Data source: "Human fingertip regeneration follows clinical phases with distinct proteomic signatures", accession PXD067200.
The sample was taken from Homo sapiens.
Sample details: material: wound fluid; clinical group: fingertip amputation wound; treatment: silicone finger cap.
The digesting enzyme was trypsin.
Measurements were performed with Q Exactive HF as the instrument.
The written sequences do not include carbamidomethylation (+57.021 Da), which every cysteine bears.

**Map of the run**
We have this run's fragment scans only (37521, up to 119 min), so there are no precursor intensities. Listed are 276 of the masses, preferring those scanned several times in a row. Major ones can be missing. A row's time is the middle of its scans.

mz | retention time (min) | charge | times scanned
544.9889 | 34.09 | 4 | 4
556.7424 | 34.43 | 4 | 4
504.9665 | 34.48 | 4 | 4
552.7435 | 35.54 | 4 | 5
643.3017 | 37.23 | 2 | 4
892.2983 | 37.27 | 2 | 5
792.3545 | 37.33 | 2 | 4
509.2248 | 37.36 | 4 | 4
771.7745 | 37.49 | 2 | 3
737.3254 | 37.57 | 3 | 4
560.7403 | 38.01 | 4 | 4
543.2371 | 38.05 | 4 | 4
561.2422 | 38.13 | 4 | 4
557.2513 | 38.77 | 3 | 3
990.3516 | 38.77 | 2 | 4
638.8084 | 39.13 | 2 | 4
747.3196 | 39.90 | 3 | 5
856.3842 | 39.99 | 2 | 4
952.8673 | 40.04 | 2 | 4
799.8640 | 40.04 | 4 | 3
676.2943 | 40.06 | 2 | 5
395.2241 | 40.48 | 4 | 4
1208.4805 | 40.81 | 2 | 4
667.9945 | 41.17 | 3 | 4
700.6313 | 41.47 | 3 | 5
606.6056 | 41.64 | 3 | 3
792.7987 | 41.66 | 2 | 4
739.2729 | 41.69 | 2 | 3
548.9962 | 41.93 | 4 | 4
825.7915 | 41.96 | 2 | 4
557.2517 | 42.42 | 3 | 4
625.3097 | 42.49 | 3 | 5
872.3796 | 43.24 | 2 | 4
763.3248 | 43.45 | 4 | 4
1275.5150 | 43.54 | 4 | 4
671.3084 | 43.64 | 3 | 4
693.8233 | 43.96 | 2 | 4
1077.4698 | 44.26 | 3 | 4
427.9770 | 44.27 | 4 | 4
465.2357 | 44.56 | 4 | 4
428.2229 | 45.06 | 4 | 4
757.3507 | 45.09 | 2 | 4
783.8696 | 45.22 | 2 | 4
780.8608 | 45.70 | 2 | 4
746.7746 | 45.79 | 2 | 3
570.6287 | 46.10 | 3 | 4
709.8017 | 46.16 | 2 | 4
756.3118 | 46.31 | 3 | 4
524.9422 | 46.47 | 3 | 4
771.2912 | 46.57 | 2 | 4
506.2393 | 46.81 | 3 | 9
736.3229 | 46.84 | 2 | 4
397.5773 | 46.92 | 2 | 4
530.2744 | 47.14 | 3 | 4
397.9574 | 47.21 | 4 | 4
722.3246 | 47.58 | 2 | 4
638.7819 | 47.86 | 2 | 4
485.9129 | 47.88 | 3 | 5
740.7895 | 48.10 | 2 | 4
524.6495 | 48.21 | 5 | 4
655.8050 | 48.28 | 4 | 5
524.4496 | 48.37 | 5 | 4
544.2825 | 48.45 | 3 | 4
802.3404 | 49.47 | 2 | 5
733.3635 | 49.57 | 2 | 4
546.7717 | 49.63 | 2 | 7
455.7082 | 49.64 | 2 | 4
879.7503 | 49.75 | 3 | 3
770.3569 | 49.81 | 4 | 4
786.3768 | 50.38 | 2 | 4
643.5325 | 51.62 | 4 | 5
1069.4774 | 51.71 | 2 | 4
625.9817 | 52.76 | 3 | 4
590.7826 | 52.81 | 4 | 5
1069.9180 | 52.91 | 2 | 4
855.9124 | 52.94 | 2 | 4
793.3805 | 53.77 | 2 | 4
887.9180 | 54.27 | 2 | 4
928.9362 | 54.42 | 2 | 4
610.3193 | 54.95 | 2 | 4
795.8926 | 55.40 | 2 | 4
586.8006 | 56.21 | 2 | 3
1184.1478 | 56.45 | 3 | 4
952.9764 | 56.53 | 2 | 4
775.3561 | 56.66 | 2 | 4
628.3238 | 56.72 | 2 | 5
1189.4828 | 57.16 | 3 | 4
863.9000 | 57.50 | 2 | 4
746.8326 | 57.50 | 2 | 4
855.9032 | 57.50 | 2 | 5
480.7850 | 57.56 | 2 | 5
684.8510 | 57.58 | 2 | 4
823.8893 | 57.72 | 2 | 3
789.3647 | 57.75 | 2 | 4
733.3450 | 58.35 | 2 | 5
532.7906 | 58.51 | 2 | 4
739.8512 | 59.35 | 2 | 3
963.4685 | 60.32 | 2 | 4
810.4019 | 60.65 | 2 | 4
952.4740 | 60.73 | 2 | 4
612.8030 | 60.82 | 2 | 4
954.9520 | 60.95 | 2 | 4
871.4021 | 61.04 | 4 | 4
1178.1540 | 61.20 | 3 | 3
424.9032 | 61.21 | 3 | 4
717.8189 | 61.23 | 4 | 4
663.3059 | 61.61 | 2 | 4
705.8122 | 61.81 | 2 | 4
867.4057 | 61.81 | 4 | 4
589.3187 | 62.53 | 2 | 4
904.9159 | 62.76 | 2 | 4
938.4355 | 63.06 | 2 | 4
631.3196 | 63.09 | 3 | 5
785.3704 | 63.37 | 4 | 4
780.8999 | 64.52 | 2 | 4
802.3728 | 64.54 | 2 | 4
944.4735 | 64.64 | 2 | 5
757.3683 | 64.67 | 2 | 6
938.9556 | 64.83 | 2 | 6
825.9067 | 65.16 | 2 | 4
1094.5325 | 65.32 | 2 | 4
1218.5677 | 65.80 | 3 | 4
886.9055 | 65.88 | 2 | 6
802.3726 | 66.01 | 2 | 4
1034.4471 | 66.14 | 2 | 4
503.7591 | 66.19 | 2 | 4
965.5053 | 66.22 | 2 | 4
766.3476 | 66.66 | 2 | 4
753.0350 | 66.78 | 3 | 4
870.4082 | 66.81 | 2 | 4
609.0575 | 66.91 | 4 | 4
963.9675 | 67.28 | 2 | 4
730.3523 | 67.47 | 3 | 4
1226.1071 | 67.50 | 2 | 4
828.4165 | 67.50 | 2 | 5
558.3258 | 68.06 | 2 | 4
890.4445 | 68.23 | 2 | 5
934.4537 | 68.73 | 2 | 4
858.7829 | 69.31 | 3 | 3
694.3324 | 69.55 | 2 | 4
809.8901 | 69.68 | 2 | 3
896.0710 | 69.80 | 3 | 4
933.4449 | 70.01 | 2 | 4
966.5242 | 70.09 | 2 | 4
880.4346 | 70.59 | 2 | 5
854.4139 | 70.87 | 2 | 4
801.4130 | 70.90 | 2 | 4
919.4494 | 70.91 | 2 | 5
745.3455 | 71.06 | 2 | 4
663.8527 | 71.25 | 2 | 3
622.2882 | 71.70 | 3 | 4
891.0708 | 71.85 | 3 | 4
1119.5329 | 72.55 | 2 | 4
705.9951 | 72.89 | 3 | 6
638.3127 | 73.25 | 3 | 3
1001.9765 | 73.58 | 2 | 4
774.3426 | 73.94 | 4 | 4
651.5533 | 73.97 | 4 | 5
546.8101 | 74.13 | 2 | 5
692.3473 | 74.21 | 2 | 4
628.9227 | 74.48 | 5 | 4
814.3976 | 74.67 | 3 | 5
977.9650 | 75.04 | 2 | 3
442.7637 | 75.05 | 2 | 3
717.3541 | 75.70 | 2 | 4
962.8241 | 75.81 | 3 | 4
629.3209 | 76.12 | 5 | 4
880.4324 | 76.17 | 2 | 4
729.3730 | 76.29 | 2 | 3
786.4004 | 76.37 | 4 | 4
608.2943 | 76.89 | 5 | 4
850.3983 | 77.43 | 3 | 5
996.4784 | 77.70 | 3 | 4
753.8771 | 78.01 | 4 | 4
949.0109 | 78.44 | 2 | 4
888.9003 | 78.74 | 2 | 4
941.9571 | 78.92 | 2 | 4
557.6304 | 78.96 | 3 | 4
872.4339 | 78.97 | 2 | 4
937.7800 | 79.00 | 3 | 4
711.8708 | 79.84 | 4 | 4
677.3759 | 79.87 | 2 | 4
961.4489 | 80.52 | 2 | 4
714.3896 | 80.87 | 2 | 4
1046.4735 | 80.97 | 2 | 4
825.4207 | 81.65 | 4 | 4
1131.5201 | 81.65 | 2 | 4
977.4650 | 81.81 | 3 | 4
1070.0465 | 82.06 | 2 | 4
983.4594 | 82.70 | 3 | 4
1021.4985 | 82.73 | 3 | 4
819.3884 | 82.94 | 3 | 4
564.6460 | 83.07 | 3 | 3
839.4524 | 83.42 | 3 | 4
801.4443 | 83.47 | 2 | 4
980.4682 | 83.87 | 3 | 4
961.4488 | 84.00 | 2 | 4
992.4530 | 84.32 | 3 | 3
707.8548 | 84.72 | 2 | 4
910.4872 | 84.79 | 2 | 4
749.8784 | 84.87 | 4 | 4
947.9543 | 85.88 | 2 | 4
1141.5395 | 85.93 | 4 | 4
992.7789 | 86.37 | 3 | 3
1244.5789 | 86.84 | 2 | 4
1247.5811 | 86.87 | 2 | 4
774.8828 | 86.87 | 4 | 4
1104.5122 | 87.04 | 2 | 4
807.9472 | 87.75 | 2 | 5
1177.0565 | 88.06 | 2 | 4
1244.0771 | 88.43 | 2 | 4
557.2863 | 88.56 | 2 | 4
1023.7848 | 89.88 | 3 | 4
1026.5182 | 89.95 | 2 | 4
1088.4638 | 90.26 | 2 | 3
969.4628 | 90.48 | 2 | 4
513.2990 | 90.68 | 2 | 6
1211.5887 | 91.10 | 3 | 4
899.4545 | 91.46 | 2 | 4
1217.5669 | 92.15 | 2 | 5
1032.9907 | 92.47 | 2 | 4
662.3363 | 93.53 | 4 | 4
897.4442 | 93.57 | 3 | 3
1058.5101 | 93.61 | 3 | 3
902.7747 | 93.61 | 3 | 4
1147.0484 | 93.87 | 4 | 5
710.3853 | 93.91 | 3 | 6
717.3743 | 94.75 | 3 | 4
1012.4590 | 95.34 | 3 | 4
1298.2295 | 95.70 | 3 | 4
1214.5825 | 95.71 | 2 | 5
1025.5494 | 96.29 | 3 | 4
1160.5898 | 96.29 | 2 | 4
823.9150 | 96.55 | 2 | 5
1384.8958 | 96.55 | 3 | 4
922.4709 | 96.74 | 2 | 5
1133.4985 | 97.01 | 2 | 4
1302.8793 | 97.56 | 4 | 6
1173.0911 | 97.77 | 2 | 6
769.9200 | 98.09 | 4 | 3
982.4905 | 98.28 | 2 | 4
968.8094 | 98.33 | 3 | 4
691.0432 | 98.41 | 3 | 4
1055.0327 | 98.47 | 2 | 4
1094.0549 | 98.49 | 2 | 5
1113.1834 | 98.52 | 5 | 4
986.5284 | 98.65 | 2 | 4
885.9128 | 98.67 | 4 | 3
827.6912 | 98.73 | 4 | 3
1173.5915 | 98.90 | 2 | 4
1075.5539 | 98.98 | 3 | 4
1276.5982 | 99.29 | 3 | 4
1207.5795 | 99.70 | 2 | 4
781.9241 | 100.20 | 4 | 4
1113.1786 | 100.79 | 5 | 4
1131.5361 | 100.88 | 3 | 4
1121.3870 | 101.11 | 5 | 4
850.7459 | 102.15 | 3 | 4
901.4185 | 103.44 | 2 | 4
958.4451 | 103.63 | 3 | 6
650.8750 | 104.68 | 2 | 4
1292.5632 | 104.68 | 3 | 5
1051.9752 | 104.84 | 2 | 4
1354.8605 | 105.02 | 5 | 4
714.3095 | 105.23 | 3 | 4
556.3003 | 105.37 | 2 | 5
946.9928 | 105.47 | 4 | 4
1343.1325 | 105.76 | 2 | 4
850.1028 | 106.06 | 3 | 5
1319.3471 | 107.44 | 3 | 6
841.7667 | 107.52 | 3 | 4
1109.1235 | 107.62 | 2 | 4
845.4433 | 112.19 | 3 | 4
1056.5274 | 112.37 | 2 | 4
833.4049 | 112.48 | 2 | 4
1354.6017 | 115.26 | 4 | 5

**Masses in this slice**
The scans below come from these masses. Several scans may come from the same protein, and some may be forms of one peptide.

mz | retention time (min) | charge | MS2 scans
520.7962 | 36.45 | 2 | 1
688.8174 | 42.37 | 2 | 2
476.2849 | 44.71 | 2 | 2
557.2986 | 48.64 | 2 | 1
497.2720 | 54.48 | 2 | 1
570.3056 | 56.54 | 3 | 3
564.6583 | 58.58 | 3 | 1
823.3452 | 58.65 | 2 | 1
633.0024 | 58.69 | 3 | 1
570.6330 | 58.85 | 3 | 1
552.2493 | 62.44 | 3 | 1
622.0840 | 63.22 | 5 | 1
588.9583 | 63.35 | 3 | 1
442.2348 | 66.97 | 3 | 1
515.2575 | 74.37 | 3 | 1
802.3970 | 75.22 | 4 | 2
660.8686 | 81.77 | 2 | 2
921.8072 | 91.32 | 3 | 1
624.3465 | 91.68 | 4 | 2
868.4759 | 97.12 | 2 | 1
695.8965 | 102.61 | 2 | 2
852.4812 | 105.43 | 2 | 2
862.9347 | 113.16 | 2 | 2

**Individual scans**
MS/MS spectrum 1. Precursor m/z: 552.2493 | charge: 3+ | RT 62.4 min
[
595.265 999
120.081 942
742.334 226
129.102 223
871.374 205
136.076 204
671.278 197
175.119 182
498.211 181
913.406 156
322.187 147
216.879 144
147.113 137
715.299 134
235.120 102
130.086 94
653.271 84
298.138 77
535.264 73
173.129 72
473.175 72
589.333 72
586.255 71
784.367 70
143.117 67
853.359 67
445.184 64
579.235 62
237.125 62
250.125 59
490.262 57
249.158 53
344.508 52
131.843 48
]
Peaks accounted for: 175.119 (y1), 498.211 (y3), 595.265 (y4), 298.138 (y4 2+), 742.334 (y5), 871.374 (y6), 671.278 (b6), 784.367 (b7), 913.406 (b8), 853.359 (y6-H2O), 653.271 (b6-H2O), 235.120 (int(PH)), 473.175 (int(HGDY)), 120.081 (Imm-F), 136.076 (Imm-Y)
Best candidate: TPHGDYIEFPCYR, confident, 99%
Source protein: Polyunsaturated fatty acid 5-lipoxygenase (ALOX5, P09917)

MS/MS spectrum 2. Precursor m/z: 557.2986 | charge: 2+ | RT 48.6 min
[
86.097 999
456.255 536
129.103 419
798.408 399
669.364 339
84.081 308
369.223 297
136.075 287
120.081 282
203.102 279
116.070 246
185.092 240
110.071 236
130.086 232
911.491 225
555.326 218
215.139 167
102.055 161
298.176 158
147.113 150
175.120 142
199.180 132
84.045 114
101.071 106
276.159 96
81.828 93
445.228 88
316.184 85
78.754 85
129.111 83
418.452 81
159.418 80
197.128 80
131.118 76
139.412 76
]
Peaks accounted for: 175.120 (y1), 369.223 (y3), 456.255 (y4), 555.326 (y5), 669.364 (y6), 798.408 (y7), 911.491 (y8), 203.102 (b2), 316.184 (b3), 445.228 (b4), 185.092 (b2-H2O), 298.176 (b3-H2O), 197.128 (int(TL-H2O)), 215.139 (int(TL)), 84.045 (Imm-E-H2O), 86.097 (Imm-L/I), 102.055 (Imm-E)
Best candidate: TTLENVSPPR, confident, 99%
Source protein: Fibronectin (FN1, P02751)

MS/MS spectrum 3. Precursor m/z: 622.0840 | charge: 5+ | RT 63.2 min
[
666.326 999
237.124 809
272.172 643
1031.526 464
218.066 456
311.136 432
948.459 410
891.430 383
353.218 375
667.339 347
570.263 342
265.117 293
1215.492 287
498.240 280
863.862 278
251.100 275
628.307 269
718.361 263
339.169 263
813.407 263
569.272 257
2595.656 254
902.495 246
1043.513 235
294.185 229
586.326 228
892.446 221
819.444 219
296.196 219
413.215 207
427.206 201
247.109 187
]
Peaks accounted for: 427.206 (y3), 498.240 (y4), 569.272 (y5), 666.326 (y6), 813.407 (y7), 1215.492 (b10), 413.215 (int(PPFA))
Best candidate: GEFYSENHHNPPPFAPPVM(ox)EFPAAHDR, tentative, 60%
Source protein: Bactericidal permeability-increasing protein (BPI, P17213), if the peptide is right

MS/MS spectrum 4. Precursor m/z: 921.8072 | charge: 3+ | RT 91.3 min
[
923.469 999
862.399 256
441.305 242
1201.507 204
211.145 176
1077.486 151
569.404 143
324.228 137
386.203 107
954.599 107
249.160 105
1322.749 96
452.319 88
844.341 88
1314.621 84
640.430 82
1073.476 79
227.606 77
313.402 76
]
Peaks accounted for: no assignments
Best candidate: none found

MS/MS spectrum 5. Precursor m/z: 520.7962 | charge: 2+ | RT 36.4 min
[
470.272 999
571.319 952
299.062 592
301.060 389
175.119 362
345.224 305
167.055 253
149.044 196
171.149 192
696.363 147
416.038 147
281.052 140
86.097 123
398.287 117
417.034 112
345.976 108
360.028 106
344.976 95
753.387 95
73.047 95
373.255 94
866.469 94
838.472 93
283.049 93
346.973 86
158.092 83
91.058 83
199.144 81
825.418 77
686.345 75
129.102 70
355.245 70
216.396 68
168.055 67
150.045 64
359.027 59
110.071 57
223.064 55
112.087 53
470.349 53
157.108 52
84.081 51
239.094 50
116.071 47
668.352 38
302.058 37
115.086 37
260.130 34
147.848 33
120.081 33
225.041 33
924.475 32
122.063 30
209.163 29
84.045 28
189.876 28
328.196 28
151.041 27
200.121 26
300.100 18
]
Peaks accounted for: 175.119 (y1), 345.224 (y3), 571.319 (y5), 470.272 (b4), 696.363 (b6), 753.387 (b7), 866.469 (b8), 157.108 (y1-H2O), 158.092 (y1-NH3), 328.196 (y3-NH3), 838.472 (a8), 84.045 (Imm-E-H2O), 86.097 (Imm-L/I), 112.087 (Imm-R-NH3)
Best candidate: LRAEPEGLR, doubtful, 25%; or LRAEEPGLR, doubtful, 15%

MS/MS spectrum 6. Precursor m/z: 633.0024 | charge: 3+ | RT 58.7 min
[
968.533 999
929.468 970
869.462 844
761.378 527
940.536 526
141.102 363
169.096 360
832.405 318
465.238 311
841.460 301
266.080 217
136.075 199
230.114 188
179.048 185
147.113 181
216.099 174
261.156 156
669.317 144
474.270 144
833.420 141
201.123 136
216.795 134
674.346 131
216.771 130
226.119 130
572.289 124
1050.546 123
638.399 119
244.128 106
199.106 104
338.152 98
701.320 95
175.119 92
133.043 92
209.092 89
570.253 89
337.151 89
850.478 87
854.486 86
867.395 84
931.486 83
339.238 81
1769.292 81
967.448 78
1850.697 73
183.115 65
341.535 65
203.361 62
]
Peaks accounted for: 147.113 (y1), 261.156 (y2), 474.270 (y4), 674.346 (y6), 761.378 (y7), 929.468 (y9), 465.238 (y9 2+), 230.114 (b2), 572.289 (b4), 869.462 (b7), 968.533 (b8), 244.128 (y2-NH3), 940.536 (a8), 141.102 (int(PA-CO)), 169.096 (int(PA)), 201.123 (int(SL)), 570.253 (int(PASAEN))
Best candidate: TQWRPSLVPASAENVNK, confident, 99%
Source protein: Inter-alpha-trypsin inhibitor heavy chain H4 (ITIH4, Q14624)

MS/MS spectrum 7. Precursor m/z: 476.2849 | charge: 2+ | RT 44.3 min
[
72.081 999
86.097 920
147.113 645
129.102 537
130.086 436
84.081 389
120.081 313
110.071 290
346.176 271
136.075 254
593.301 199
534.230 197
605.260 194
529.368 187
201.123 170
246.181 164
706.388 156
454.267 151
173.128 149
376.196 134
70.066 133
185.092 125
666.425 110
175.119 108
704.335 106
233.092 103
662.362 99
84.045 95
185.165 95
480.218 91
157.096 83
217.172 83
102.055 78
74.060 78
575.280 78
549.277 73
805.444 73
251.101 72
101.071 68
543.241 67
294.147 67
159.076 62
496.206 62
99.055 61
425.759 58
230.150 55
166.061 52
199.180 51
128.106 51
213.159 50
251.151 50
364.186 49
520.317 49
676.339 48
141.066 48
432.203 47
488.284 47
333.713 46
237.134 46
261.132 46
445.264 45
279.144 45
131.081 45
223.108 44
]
Peaks accounted for: no assignments
Best candidate: no peptide assigned

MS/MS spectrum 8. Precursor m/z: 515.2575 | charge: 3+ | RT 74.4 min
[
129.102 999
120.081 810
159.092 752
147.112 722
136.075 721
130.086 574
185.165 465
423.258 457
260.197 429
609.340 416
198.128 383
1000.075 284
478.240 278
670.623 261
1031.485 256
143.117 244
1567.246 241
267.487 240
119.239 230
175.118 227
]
Peaks accounted for: 147.112 (y1), 260.197 (y2), 423.258 (y3), 609.340 (y4), 478.240 (b3), 129.102 (y1-H2O), 130.086 (y1-NH3), 136.075 (Imm-Y), 159.092 (Imm-W)
Best candidate: KYWLNDDWYLK, confident, 99%
Source protein: Polyunsaturated fatty acid 5-lipoxygenase (ALOX5, P09917)

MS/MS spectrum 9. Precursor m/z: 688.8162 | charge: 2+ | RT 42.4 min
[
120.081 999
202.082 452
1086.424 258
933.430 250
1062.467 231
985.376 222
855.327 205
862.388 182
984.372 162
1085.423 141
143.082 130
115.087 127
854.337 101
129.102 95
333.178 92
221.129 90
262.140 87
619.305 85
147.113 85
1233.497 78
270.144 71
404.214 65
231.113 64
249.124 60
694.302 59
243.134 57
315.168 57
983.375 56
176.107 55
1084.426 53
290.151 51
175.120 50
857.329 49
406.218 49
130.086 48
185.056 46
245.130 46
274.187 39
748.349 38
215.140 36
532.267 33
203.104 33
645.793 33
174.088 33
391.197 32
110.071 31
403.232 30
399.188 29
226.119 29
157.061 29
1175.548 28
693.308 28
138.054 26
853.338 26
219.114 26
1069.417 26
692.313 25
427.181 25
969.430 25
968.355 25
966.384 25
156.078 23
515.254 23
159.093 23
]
Peaks accounted for: 175.120 (y1), 274.187 (y2), 403.232 (y3), 532.267 (y4), 619.305 (y5), 748.349 (y6), 862.388 (y7), 933.430 (y8), 1062.467 (y9), 1175.548 (y10), 202.082 (b2), 315.168 (b3), 515.254 (b5), 185.056 (b2-NH3), 427.181 (b4-NH3), 1085.423 (b10-H2O), 1086.424 (b10-NH3), 174.088 (a2)
Best candidate: SNIEANESEEVR, confident, 99%
Source protein: Calpain small subunit 1 (CAPNS1, P04632)

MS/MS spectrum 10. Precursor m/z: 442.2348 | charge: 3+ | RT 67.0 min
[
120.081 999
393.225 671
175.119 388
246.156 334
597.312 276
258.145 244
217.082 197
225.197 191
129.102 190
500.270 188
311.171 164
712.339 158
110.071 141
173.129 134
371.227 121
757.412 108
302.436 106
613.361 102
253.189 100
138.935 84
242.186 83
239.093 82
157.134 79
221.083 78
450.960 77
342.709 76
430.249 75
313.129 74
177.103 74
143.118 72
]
Peaks accounted for: 175.119 (y1), 246.156 (y2), 393.225 (y3), 597.312 (y5), 712.339 (y6), 242.186 (b2), 371.227 (b3), 500.270 (b4), 613.361 (b5), 120.081 (Imm-F)
Best candidate: KLEEIDGFFAR, confident, 99%
Source protein: Sulfhydryl oxidase 1 (QSOX1, O00391)

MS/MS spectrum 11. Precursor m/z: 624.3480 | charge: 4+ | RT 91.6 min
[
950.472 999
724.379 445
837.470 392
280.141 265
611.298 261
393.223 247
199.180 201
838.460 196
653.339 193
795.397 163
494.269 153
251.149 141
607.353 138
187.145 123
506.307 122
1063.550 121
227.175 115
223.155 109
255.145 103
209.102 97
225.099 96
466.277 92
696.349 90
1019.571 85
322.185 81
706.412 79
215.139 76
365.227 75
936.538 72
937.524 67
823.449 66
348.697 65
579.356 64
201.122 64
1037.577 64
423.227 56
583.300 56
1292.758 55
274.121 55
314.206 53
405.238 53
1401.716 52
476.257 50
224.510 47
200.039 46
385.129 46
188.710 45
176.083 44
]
Peaks accounted for: no assignments
Best candidate: unassigned

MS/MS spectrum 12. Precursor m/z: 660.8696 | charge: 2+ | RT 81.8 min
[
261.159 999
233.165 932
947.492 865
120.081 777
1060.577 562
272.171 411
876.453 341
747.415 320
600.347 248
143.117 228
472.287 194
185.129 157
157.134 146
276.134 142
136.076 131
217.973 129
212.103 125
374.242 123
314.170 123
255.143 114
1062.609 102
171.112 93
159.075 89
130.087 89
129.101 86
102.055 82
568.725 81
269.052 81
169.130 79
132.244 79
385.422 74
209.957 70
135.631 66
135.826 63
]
Peaks accounted for: 272.171 (y2), 472.287 (y4), 600.347 (y5), 747.415 (y6), 876.453 (y7), 947.492 (y8), 1060.577 (y9), 261.159 (b2), 374.242 (b3), 255.143 (y2-NH3), 233.165 (a2), 157.134 (int(LA-CO)), 185.129 (int(LA)), 276.134 (int(FQ)), 314.170 (int(LAE)), 102.055 (Imm-E), 120.081 (Imm-F)
Best candidate: LFLAEFQSIPR, confident, 99%
Source protein: Receptor-type tyrosine-protein phosphatase C (PTPRC, P08575)

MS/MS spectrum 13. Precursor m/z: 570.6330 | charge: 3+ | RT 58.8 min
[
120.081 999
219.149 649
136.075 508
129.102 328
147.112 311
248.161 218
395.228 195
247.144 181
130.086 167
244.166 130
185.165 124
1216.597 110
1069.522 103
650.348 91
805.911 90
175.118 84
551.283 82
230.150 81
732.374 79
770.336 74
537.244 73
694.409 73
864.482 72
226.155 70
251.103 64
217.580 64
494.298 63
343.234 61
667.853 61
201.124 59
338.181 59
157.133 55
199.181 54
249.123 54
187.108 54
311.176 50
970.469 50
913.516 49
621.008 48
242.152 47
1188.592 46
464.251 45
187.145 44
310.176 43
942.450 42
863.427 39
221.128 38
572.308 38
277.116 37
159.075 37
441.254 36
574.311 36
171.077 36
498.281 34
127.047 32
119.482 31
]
Peaks accounted for: 147.112 (y1), 248.161 (y2), 395.228 (y3), 494.298 (y4), 694.409 (y6), 667.853 (y12 2+), 732.374 (y13 2+), 805.911 (y14 2+), 247.144 (b2), 1216.597 (b11), 129.102 (y1-H2O), 130.086 (y1-NH3), 230.150 (y2-H2O), 219.149 (a2), 1188.592 (a11), 201.124 (int(SI)), 221.128 (int(FT-CO)), 249.123 (int(FT)), 277.116 (int(FE)), 120.081 (Imm-F)
Best candidate: VFEGNRPTN(deam)SIVFTK, tentative, 50%; or VFEGN(deam)RPTNSIVFTK, tentative, 45%
Source protein: Glucose-6-phosphate isomerase (GPI, P06744)

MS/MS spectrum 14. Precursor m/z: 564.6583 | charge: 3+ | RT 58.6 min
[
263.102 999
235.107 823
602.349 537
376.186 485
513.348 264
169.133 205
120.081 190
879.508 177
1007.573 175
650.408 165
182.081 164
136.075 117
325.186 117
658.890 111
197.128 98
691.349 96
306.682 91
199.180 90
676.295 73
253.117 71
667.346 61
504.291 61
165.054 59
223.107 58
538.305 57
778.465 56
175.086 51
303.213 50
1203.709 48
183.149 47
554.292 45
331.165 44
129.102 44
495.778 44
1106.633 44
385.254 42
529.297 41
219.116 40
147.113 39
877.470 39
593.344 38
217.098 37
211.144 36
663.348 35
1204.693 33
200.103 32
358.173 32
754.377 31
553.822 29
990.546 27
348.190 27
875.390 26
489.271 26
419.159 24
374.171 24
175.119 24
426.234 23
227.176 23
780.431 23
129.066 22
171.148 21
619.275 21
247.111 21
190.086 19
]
Peaks accounted for: 147.113 (y1), 303.213 (y2), 513.348 (y4), 650.408 (y5), 778.465 (y6), 879.508 (y7), 1007.573 (y8), 504.291 (y8 2+), 1106.633 (y9), 553.822 (y9 2+), 602.349 (y10 2+), 658.890 (y11 2+), 263.102 (b2), 376.186 (b3), 489.271 (b4), 129.102 (y1-H2O), 990.546 (y8-NH3), 495.778 (y8-NH3 2+), 593.344 (y10-H2O 2+), 358.173 (b3-H2O), 235.107 (a2), 348.190 (a3), 169.133 (int(PV-CO)), 183.149 (int(IP-CO)), 197.128 (int(PV)), 199.180 (int(LI-CO)), 211.144 (int(IP)), 227.176 (int(LI)), 325.186 (int(PVQ)), 426.234 (int(PVQT)), 554.292 (int(PVQTQ)), 691.349 (int(PVQTQH)), 120.081 (Imm-F)
Best candidate: DFLIPVQTQHPIRK, confident, 99%
Source protein: Glucose-6-phosphate isomerase (GPI, P06744)

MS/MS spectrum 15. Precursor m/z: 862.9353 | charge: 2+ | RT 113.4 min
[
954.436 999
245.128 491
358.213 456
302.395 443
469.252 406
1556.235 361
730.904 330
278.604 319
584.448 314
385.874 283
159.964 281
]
Peaks accounted for: 469.252 (y3), 954.436 (y7), 358.213 (b3)
Best candidate: IPFINWPWSDFFR, fairly confident, 90%
Source protein: Proteolipid protein 2 (PLP2, Q04941)

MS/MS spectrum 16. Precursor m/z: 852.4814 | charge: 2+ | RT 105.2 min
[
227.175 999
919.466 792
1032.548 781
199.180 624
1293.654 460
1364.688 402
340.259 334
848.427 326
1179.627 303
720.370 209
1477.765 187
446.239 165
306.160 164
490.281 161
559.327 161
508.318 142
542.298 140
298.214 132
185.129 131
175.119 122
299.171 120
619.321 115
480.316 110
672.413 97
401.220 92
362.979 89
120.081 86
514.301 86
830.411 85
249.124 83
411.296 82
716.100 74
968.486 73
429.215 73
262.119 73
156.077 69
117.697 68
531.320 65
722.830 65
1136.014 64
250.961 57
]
Peaks accounted for: 175.119 (y1), 306.160 (y2), 490.281 (y4), 619.321 (y5), 720.370 (y6), 848.427 (y7), 919.466 (y8), 1032.548 (y9), 1179.627 (y10), 1293.654 (y11), 1364.688 (y12), 1477.765 (y13), 227.175 (b2), 340.259 (b3), 411.296 (b4), 672.413 (b6), 830.411 (y7-H2O), 508.318 (b5-NH3), 199.180 (a2), 185.129 (int(LA)), 262.119 (int(NF)), 298.214 (int(LLA)), 299.171 (int(LAN)), 446.239 (int(LANF)), 120.081 (Imm-F)
Best candidate: ILLANFLAQTEALMR, confident, 99%
Source protein: Glucose-6-phosphate isomerase (GPI, P06744)

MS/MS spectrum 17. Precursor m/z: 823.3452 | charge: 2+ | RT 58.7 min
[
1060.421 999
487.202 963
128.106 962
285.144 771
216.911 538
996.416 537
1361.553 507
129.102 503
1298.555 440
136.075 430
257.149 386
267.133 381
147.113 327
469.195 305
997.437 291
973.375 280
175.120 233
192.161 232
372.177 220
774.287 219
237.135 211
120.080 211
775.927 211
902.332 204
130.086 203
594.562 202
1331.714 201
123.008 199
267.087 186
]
Peaks accounted for: 175.120 (y1), 774.287 (y5), 902.332 (y6), 973.375 (y7), 1060.421 (y8), 1361.553 (y11), 285.144 (b2), 372.177 (b3), 487.202 (b4), 996.416 (y8-CH4SO), 267.133 (b2-H2O), 469.195 (b4-H2O), 128.106 (a1), 257.149 (a2), 136.075 (Imm-Y)
Best candidate: (ac)-LESDVSAQM(ox)EYCR, fairly confident, 85%
Source protein: Fibrinogen beta chain (FGB, P02675)

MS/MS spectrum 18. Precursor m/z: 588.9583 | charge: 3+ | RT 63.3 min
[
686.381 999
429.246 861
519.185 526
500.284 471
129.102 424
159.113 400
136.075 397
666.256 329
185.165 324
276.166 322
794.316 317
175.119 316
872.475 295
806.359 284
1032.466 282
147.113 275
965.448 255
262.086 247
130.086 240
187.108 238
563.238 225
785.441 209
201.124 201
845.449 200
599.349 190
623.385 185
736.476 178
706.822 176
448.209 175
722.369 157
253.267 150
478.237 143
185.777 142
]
Peaks accounted for: 147.113 (y1), 429.246 (y4), 500.284 (y5), 599.349 (y6), 686.381 (y7), 785.441 (y8), 872.475 (y9), 262.086 (b2), 519.185 (b4), 666.256 (b5), 794.316 (b6), 129.102 (y1-H2O), 130.086 (y1-NH3), 201.124 (y2-NH3), 159.113 (int(VS-CO)), 187.108 (int(VS))
Best candidate: NM(ox)EQFQVSVSVAPNAK, confident, 99%
Source protein: Inter-alpha-trypsin inhibitor heavy chain H4 (ITIH4, Q14624)

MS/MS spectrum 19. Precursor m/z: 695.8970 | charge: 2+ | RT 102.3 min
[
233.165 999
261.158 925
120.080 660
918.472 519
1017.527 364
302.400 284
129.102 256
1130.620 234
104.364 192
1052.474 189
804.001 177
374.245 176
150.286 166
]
Peaks accounted for: 918.472 (y8), 1017.527 (y9), 1130.620 (y10), 261.158 (b2), 374.245 (b3), 129.102 (y1-H2O), 233.165 (a2), 120.080 (Imm-F)
Best candidate: LFLVEDLVDSLK, fairly confident, 90%
Source protein: Reticulon-3 (RTN3, O95197)

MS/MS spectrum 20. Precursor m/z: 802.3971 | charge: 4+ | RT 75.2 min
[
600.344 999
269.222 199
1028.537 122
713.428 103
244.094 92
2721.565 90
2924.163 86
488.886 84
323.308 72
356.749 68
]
Peaks accounted for: 600.344 (y5), 713.428 (y6), 1028.537 (y9), 244.094 (b2)
Best candidate: NEYSSELEKHQLYIDETVNSNIPTNLR, tentative, 60%
Source protein: Fibrinogen beta chain (FGB, P02675), if the peptide is right

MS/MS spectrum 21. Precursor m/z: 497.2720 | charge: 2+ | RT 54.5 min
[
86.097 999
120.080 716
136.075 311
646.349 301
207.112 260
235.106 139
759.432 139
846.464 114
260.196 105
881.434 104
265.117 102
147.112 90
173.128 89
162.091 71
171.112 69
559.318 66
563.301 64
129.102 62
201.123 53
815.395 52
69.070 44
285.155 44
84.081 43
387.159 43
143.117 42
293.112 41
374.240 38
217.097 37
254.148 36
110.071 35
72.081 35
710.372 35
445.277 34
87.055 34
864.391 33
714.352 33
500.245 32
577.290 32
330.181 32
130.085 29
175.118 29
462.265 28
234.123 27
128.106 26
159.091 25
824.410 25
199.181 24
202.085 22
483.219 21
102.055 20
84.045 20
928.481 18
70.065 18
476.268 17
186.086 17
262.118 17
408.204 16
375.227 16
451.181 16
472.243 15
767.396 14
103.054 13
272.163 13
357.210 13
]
Peaks accounted for: 147.112 (y1), 260.196 (y2), 374.240 (y3), 445.277 (y4), 559.318 (y5), 646.349 (y6), 759.432 (y7), 846.464 (y8), 235.106 (b2), 129.102 (y1-H2O), 130.085 (y1-NH3), 357.210 (y3-NH3), 217.097 (b2-H2O), 330.181 (b3-H2O), 207.112 (a2), 173.128 (int(SI-CO)), 186.086 (int(NA)), 201.123 (int(SI)), 387.159 (int(SNAN)), 84.081 (Imm-K-NH3), 86.097 (Imm-L/I), 87.055 (Imm-N), 120.080 (Imm-F)
Best candidate: FSISNANIK, confident, 99%
Source protein: Bactericidal permeability-increasing protein (BPI, P17213)
Likely interfering peptide: YEASILTHDSSIR/3 at m/z 497.92, with 175.118 (y1), 293.112 (b2), 451.181 (b4), 462.265 (y4), 577.290 (y5), 714.352 (y6), 815.395 (y7), 928.481 (y8)

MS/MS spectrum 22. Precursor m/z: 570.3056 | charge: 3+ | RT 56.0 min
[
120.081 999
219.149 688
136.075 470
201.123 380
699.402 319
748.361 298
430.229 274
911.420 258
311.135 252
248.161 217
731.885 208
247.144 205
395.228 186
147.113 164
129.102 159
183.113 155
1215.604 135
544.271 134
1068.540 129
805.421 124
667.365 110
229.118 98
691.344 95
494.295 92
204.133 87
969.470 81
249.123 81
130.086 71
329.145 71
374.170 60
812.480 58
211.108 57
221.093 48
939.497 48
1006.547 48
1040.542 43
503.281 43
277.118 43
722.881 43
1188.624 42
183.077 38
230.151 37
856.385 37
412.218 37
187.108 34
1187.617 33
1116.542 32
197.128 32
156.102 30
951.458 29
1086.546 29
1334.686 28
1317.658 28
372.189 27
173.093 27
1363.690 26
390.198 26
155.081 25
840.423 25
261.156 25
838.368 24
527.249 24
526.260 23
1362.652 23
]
Peaks accounted for: 147.113 (y1), 248.161 (y2), 395.228 (y3), 494.295 (y4), 1006.547 (y9), 667.365 (y12 2+), 731.885 (y13 2+), 805.421 (y14 2+), 247.144 (b2), 1215.604 (b11), 129.102 (y1-H2O), 130.086 (y1-NH3), 230.151 (y2-H2O), 722.881 (y13-H2O 2+), 219.149 (a2), 1187.617 (a11), 183.113 (int(SI-H2O)), 201.123 (int(SI)), 249.123 (int(FT)), 277.118 (int(FE)), 120.081 (Imm-F), 1188.624 (a11 isotope)
Best candidate: VFEGNRPTNSIVFTK, confident, 99%
Source protein: Glucose-6-phosphate isomerase (GPI, P06744)

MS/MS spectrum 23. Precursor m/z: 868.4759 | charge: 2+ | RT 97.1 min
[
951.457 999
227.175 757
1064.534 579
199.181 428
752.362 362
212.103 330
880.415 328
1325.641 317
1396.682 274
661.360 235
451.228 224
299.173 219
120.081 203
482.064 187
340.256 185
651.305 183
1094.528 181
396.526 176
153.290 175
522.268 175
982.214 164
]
Against scan 16, the neutral mass is about 31.99 Da heavier. Shared peaks include that scan's b2 and b3. Moved by the same mass: that scan's y4 to 522.268, y5 to 651.305, y6 to 752.362, y7 to 880.415, y8 to 951.457.
Peaks accounted for: 451.228 (y3), 522.268 (y4), 651.305 (y5), 752.362 (y6), 880.415 (y7), 951.457 (y8), 1064.534 (y9), 1325.641 (y11), 1396.682 (y12), 227.175 (b2), 340.256 (b3), 199.181 (a2), 120.081 (Imm-F)
Best candidate: ILLANFLAQTEALM(diox)R, fairly confident, 85%
Source protein: Glucose-6-phosphate isomerase (GPI, P06744)

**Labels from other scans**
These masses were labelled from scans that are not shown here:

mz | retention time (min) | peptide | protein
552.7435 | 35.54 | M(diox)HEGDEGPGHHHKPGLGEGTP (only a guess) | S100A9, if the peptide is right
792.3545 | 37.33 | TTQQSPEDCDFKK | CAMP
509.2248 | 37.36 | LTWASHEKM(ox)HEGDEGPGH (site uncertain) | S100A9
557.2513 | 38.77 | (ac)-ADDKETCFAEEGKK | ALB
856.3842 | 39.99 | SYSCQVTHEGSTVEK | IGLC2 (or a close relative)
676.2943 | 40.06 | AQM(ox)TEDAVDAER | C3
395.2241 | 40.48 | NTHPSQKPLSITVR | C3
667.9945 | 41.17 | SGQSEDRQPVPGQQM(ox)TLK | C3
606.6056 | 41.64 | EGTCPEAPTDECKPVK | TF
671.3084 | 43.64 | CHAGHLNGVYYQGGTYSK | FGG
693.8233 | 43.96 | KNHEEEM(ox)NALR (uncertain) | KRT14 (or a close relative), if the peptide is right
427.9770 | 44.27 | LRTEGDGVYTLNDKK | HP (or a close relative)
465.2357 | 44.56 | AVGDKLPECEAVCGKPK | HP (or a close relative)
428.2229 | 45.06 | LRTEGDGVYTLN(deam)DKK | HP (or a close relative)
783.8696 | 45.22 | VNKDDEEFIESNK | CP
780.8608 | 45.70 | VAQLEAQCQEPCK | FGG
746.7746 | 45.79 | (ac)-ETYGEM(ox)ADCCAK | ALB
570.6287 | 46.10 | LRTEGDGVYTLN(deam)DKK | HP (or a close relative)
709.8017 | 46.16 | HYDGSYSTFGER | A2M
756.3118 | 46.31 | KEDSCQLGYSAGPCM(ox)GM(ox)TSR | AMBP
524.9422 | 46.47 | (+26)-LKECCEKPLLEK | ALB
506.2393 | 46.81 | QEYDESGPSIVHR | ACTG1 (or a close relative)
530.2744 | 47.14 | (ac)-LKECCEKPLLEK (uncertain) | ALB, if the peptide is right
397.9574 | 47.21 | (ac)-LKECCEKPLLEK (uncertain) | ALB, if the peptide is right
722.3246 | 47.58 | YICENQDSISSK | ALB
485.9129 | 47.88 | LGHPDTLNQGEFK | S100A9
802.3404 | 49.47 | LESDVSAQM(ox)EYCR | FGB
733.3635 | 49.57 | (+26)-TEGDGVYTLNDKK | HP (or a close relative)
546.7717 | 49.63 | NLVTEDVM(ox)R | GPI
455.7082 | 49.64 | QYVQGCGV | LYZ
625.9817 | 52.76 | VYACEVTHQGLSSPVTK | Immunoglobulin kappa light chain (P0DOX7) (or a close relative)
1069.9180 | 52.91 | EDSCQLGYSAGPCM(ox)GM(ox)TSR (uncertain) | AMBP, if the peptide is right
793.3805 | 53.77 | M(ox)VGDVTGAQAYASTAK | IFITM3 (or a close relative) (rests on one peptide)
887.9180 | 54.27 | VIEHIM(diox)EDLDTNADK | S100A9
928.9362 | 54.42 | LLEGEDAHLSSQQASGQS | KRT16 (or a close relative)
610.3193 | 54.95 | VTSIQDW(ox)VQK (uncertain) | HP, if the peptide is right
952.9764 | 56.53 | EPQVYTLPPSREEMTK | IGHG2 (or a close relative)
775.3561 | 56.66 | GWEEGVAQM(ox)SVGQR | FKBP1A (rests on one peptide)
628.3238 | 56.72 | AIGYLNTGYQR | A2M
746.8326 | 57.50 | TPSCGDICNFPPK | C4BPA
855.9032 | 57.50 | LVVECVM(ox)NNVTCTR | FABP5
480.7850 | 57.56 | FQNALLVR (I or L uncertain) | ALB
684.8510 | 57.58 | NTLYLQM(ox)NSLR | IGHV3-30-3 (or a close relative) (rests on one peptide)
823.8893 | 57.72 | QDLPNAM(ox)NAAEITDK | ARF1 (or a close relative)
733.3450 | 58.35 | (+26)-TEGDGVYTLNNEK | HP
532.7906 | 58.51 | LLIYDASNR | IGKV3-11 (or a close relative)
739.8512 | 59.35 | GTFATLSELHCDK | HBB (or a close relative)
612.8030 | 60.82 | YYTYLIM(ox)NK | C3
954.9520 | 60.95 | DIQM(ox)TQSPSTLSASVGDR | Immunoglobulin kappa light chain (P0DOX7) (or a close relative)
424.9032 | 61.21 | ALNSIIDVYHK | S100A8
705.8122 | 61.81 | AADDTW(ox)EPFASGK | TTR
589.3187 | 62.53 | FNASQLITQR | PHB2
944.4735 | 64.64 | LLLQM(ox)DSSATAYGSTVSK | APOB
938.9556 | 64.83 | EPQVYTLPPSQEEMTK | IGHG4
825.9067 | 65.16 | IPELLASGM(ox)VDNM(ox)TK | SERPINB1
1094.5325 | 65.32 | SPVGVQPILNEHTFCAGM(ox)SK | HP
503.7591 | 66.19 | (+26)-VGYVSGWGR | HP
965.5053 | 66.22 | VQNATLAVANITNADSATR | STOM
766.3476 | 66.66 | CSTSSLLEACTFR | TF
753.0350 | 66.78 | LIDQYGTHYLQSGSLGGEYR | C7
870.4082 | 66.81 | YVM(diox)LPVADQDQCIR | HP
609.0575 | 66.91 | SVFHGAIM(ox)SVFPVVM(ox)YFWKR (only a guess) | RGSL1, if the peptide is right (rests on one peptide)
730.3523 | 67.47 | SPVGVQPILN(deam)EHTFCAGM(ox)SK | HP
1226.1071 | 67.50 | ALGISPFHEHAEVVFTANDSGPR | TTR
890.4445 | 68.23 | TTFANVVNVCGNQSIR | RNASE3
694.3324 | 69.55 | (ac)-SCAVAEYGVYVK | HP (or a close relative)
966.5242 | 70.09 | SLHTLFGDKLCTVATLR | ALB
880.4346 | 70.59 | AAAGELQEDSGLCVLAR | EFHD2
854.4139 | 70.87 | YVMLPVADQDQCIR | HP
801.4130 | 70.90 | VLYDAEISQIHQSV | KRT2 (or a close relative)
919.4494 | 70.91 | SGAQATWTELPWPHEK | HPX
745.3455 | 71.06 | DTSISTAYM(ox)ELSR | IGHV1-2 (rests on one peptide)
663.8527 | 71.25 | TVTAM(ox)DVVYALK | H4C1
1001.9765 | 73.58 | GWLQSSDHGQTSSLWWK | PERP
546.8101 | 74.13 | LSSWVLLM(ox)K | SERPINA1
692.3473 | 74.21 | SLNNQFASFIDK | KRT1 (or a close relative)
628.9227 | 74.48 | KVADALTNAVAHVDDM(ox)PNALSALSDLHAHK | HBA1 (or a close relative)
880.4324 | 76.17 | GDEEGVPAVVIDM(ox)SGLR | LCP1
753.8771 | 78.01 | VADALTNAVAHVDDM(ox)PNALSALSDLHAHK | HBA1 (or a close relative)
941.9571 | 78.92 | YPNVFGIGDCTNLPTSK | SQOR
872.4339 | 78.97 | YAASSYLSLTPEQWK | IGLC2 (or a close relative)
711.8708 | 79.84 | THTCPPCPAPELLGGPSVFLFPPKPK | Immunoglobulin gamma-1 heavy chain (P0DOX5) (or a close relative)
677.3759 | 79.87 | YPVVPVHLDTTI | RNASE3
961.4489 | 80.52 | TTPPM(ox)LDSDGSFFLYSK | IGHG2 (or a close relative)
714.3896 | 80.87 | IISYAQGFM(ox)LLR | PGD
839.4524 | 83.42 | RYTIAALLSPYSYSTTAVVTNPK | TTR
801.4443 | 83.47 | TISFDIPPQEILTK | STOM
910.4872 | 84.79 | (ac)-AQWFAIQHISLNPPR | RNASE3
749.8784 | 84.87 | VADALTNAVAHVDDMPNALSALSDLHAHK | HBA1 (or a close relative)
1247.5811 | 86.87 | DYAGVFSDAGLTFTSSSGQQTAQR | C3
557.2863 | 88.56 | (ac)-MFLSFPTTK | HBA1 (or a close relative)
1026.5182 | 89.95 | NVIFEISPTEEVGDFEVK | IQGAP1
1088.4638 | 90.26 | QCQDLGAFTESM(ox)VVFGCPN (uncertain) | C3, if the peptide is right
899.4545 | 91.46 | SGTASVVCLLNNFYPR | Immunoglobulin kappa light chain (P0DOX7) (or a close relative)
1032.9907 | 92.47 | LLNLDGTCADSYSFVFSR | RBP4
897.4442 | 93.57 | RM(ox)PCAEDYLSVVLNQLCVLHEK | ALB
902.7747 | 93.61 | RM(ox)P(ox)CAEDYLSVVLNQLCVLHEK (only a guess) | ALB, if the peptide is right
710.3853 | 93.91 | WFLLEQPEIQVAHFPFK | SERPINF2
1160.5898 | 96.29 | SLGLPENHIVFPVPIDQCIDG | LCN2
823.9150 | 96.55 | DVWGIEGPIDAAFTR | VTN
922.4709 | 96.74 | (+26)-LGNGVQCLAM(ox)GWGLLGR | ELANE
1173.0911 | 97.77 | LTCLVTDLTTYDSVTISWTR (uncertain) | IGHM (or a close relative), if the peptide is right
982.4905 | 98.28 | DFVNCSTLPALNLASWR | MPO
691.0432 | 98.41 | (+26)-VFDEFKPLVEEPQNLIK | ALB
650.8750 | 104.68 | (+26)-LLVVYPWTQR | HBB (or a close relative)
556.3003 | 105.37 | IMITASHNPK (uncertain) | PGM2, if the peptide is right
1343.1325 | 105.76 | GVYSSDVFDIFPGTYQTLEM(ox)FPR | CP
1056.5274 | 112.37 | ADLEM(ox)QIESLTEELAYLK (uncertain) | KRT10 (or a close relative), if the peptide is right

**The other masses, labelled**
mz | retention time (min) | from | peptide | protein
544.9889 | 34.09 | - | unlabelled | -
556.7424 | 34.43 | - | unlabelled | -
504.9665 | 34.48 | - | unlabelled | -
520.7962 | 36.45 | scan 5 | LRAEPEGLR (only a guess) | -
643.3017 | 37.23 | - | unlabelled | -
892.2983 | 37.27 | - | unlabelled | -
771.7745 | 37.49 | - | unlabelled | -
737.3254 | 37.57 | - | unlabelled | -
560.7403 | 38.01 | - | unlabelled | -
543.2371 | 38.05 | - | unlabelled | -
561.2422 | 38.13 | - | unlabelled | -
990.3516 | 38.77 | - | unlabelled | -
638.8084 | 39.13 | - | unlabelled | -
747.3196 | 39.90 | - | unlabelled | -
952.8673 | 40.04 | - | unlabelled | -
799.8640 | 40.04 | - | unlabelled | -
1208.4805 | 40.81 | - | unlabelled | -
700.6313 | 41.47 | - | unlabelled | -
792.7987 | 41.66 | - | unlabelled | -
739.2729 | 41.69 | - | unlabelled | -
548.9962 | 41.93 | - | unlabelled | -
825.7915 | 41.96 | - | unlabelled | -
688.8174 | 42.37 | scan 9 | SNIEANESEEVR | CAPNS1
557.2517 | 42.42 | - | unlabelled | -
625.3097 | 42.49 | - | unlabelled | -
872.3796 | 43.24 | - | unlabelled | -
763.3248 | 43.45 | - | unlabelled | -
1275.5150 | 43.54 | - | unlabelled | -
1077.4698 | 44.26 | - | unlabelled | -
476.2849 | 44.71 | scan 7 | unlabelled | -
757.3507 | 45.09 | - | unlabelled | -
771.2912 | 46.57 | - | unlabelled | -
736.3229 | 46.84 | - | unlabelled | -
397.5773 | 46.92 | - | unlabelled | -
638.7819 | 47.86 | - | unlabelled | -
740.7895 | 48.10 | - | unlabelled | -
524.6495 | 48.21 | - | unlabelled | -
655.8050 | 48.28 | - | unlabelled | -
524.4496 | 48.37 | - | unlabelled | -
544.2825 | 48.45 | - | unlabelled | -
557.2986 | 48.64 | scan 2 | TTLENVSPPR | FN1
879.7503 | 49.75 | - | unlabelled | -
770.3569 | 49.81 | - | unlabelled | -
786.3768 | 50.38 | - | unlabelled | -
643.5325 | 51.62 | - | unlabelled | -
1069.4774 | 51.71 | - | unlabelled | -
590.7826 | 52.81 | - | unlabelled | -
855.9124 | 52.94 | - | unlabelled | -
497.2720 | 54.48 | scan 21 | FSISNANIK | BPI
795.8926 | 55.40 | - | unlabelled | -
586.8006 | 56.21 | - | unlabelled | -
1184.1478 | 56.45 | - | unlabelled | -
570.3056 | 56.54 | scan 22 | VFEGNRPTNSIVFTK | GPI
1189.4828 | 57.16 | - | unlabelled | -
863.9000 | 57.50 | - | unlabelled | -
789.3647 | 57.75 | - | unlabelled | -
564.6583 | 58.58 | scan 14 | DFLIPVQTQHPIRK | GPI
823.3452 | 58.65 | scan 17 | (ac)-LESDVSAQM(ox)EYCR | FGB
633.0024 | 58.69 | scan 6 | TQWRPSLVPASAENVNK | ITIH4
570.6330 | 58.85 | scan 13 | VFEGNRPTN(deam)SIVFTK (site uncertain) | GPI
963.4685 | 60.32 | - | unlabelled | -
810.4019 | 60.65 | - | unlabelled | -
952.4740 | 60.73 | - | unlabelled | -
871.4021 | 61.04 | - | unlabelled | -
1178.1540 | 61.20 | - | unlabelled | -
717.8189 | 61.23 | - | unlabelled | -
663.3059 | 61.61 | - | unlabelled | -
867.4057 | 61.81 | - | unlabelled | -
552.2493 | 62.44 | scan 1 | TPHGDYIEFPCYR | ALOX5
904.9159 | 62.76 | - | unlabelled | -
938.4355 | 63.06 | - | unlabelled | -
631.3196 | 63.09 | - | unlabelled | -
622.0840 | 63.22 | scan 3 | GEFYSENHHNPPPFAPPVM(ox)EFPAAHDR (uncertain) | BPI, if the peptide is right
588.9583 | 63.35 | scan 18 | NM(ox)EQFQVSVSVAPNAK | ITIH4
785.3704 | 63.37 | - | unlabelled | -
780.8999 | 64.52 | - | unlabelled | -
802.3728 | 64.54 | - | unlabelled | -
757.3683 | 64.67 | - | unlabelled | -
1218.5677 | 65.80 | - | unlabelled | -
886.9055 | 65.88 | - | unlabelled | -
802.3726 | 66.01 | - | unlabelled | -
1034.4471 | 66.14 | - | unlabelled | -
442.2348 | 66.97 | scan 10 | KLEEIDGFFAR | QSOX1
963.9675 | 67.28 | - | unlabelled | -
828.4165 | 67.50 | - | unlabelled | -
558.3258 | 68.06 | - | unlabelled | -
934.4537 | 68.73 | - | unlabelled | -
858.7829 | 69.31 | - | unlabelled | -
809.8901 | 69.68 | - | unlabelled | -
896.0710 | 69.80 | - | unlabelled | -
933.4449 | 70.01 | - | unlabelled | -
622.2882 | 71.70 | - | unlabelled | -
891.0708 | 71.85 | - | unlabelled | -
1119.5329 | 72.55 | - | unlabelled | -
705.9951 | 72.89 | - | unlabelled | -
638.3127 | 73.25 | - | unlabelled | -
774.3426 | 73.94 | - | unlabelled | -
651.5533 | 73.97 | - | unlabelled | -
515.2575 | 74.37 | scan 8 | KYWLNDDWYLK | ALOX5
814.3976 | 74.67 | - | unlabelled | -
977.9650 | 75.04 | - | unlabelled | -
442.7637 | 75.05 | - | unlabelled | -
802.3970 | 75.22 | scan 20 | NEYSSELEKHQLYIDETVNSNIPTNLR (uncertain) | FGB, if the peptide is right
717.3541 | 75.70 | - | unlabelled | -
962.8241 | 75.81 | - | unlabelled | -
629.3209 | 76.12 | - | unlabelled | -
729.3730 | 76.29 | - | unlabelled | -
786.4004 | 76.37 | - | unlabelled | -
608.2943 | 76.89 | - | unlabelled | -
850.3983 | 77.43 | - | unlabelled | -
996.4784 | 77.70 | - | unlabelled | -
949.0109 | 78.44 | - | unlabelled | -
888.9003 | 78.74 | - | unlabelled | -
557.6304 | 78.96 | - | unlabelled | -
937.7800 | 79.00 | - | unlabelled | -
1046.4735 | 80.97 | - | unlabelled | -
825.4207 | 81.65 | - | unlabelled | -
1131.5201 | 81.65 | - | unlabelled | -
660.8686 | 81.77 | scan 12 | LFLAEFQSIPR | PTPRC
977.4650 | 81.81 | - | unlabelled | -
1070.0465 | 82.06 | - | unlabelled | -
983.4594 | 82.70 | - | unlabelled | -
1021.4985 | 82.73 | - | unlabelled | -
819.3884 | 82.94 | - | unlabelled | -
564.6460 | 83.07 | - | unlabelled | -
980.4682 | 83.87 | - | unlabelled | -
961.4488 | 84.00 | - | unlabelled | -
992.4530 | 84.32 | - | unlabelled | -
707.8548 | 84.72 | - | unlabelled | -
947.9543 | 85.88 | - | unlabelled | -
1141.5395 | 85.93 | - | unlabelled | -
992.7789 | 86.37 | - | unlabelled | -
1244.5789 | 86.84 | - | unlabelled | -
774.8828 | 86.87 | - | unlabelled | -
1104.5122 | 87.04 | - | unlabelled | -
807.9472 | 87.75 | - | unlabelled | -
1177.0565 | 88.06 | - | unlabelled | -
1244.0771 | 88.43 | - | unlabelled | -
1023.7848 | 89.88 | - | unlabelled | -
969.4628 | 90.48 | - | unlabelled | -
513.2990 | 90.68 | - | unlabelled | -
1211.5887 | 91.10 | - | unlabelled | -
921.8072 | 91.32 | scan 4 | unlabelled | -
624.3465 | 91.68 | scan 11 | unlabelled | -
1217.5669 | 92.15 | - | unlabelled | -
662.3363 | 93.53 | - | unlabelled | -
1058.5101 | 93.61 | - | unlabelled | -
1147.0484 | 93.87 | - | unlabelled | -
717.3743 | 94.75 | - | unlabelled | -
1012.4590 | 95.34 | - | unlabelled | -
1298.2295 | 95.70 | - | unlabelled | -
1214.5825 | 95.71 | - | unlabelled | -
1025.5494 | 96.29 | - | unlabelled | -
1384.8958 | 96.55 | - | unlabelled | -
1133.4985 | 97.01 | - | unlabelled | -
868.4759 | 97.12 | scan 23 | ILLANFLAQTEALM(diox)R | GPI
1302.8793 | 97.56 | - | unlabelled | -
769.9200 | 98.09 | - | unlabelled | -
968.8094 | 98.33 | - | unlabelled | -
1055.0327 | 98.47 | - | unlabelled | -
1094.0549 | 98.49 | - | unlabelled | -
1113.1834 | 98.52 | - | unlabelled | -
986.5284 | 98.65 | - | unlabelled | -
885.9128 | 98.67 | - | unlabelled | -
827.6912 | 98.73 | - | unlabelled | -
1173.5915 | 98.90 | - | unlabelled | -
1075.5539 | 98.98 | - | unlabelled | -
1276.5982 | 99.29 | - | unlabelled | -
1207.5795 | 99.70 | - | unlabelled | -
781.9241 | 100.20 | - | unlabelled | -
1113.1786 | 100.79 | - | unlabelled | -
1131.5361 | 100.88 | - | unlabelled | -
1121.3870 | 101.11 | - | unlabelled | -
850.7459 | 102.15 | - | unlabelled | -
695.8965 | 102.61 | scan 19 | LFLVEDLVDSLK | RTN3
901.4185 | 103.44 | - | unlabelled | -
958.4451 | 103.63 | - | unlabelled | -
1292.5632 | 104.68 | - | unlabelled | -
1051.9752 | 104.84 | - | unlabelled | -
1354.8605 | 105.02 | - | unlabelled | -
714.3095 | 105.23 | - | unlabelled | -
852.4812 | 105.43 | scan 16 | ILLANFLAQTEALMR | GPI
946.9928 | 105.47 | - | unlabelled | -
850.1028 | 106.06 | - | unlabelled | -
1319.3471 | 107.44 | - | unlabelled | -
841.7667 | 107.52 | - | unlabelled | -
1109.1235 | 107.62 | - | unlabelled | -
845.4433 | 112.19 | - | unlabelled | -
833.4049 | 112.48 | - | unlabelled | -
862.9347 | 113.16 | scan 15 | IPFINWPWSDFFR | PLP2
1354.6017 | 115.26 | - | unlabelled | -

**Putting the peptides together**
- Scans 1 and 8: 2 peptides of Polyunsaturated fatty acid 5-lipoxygenase (ALOX5, P09917). These scans cover residues 74-84 and 90-102 of its 674 residues.
- Scans 6 and 18: 2 peptides of Inter-alpha-trypsin inhibitor heavy chain H4 (ITIH4, Q14624). These scans cover residues 124-139 and 320-336 of its 930 residues.
- Scans 13, 14, 16, 22 and 23: 3 peptides of Glucose-6-phosphate isomerase (GPI, P06744). These scans cover residues 405-418, 424-438 and 467-481 of its 558 residues.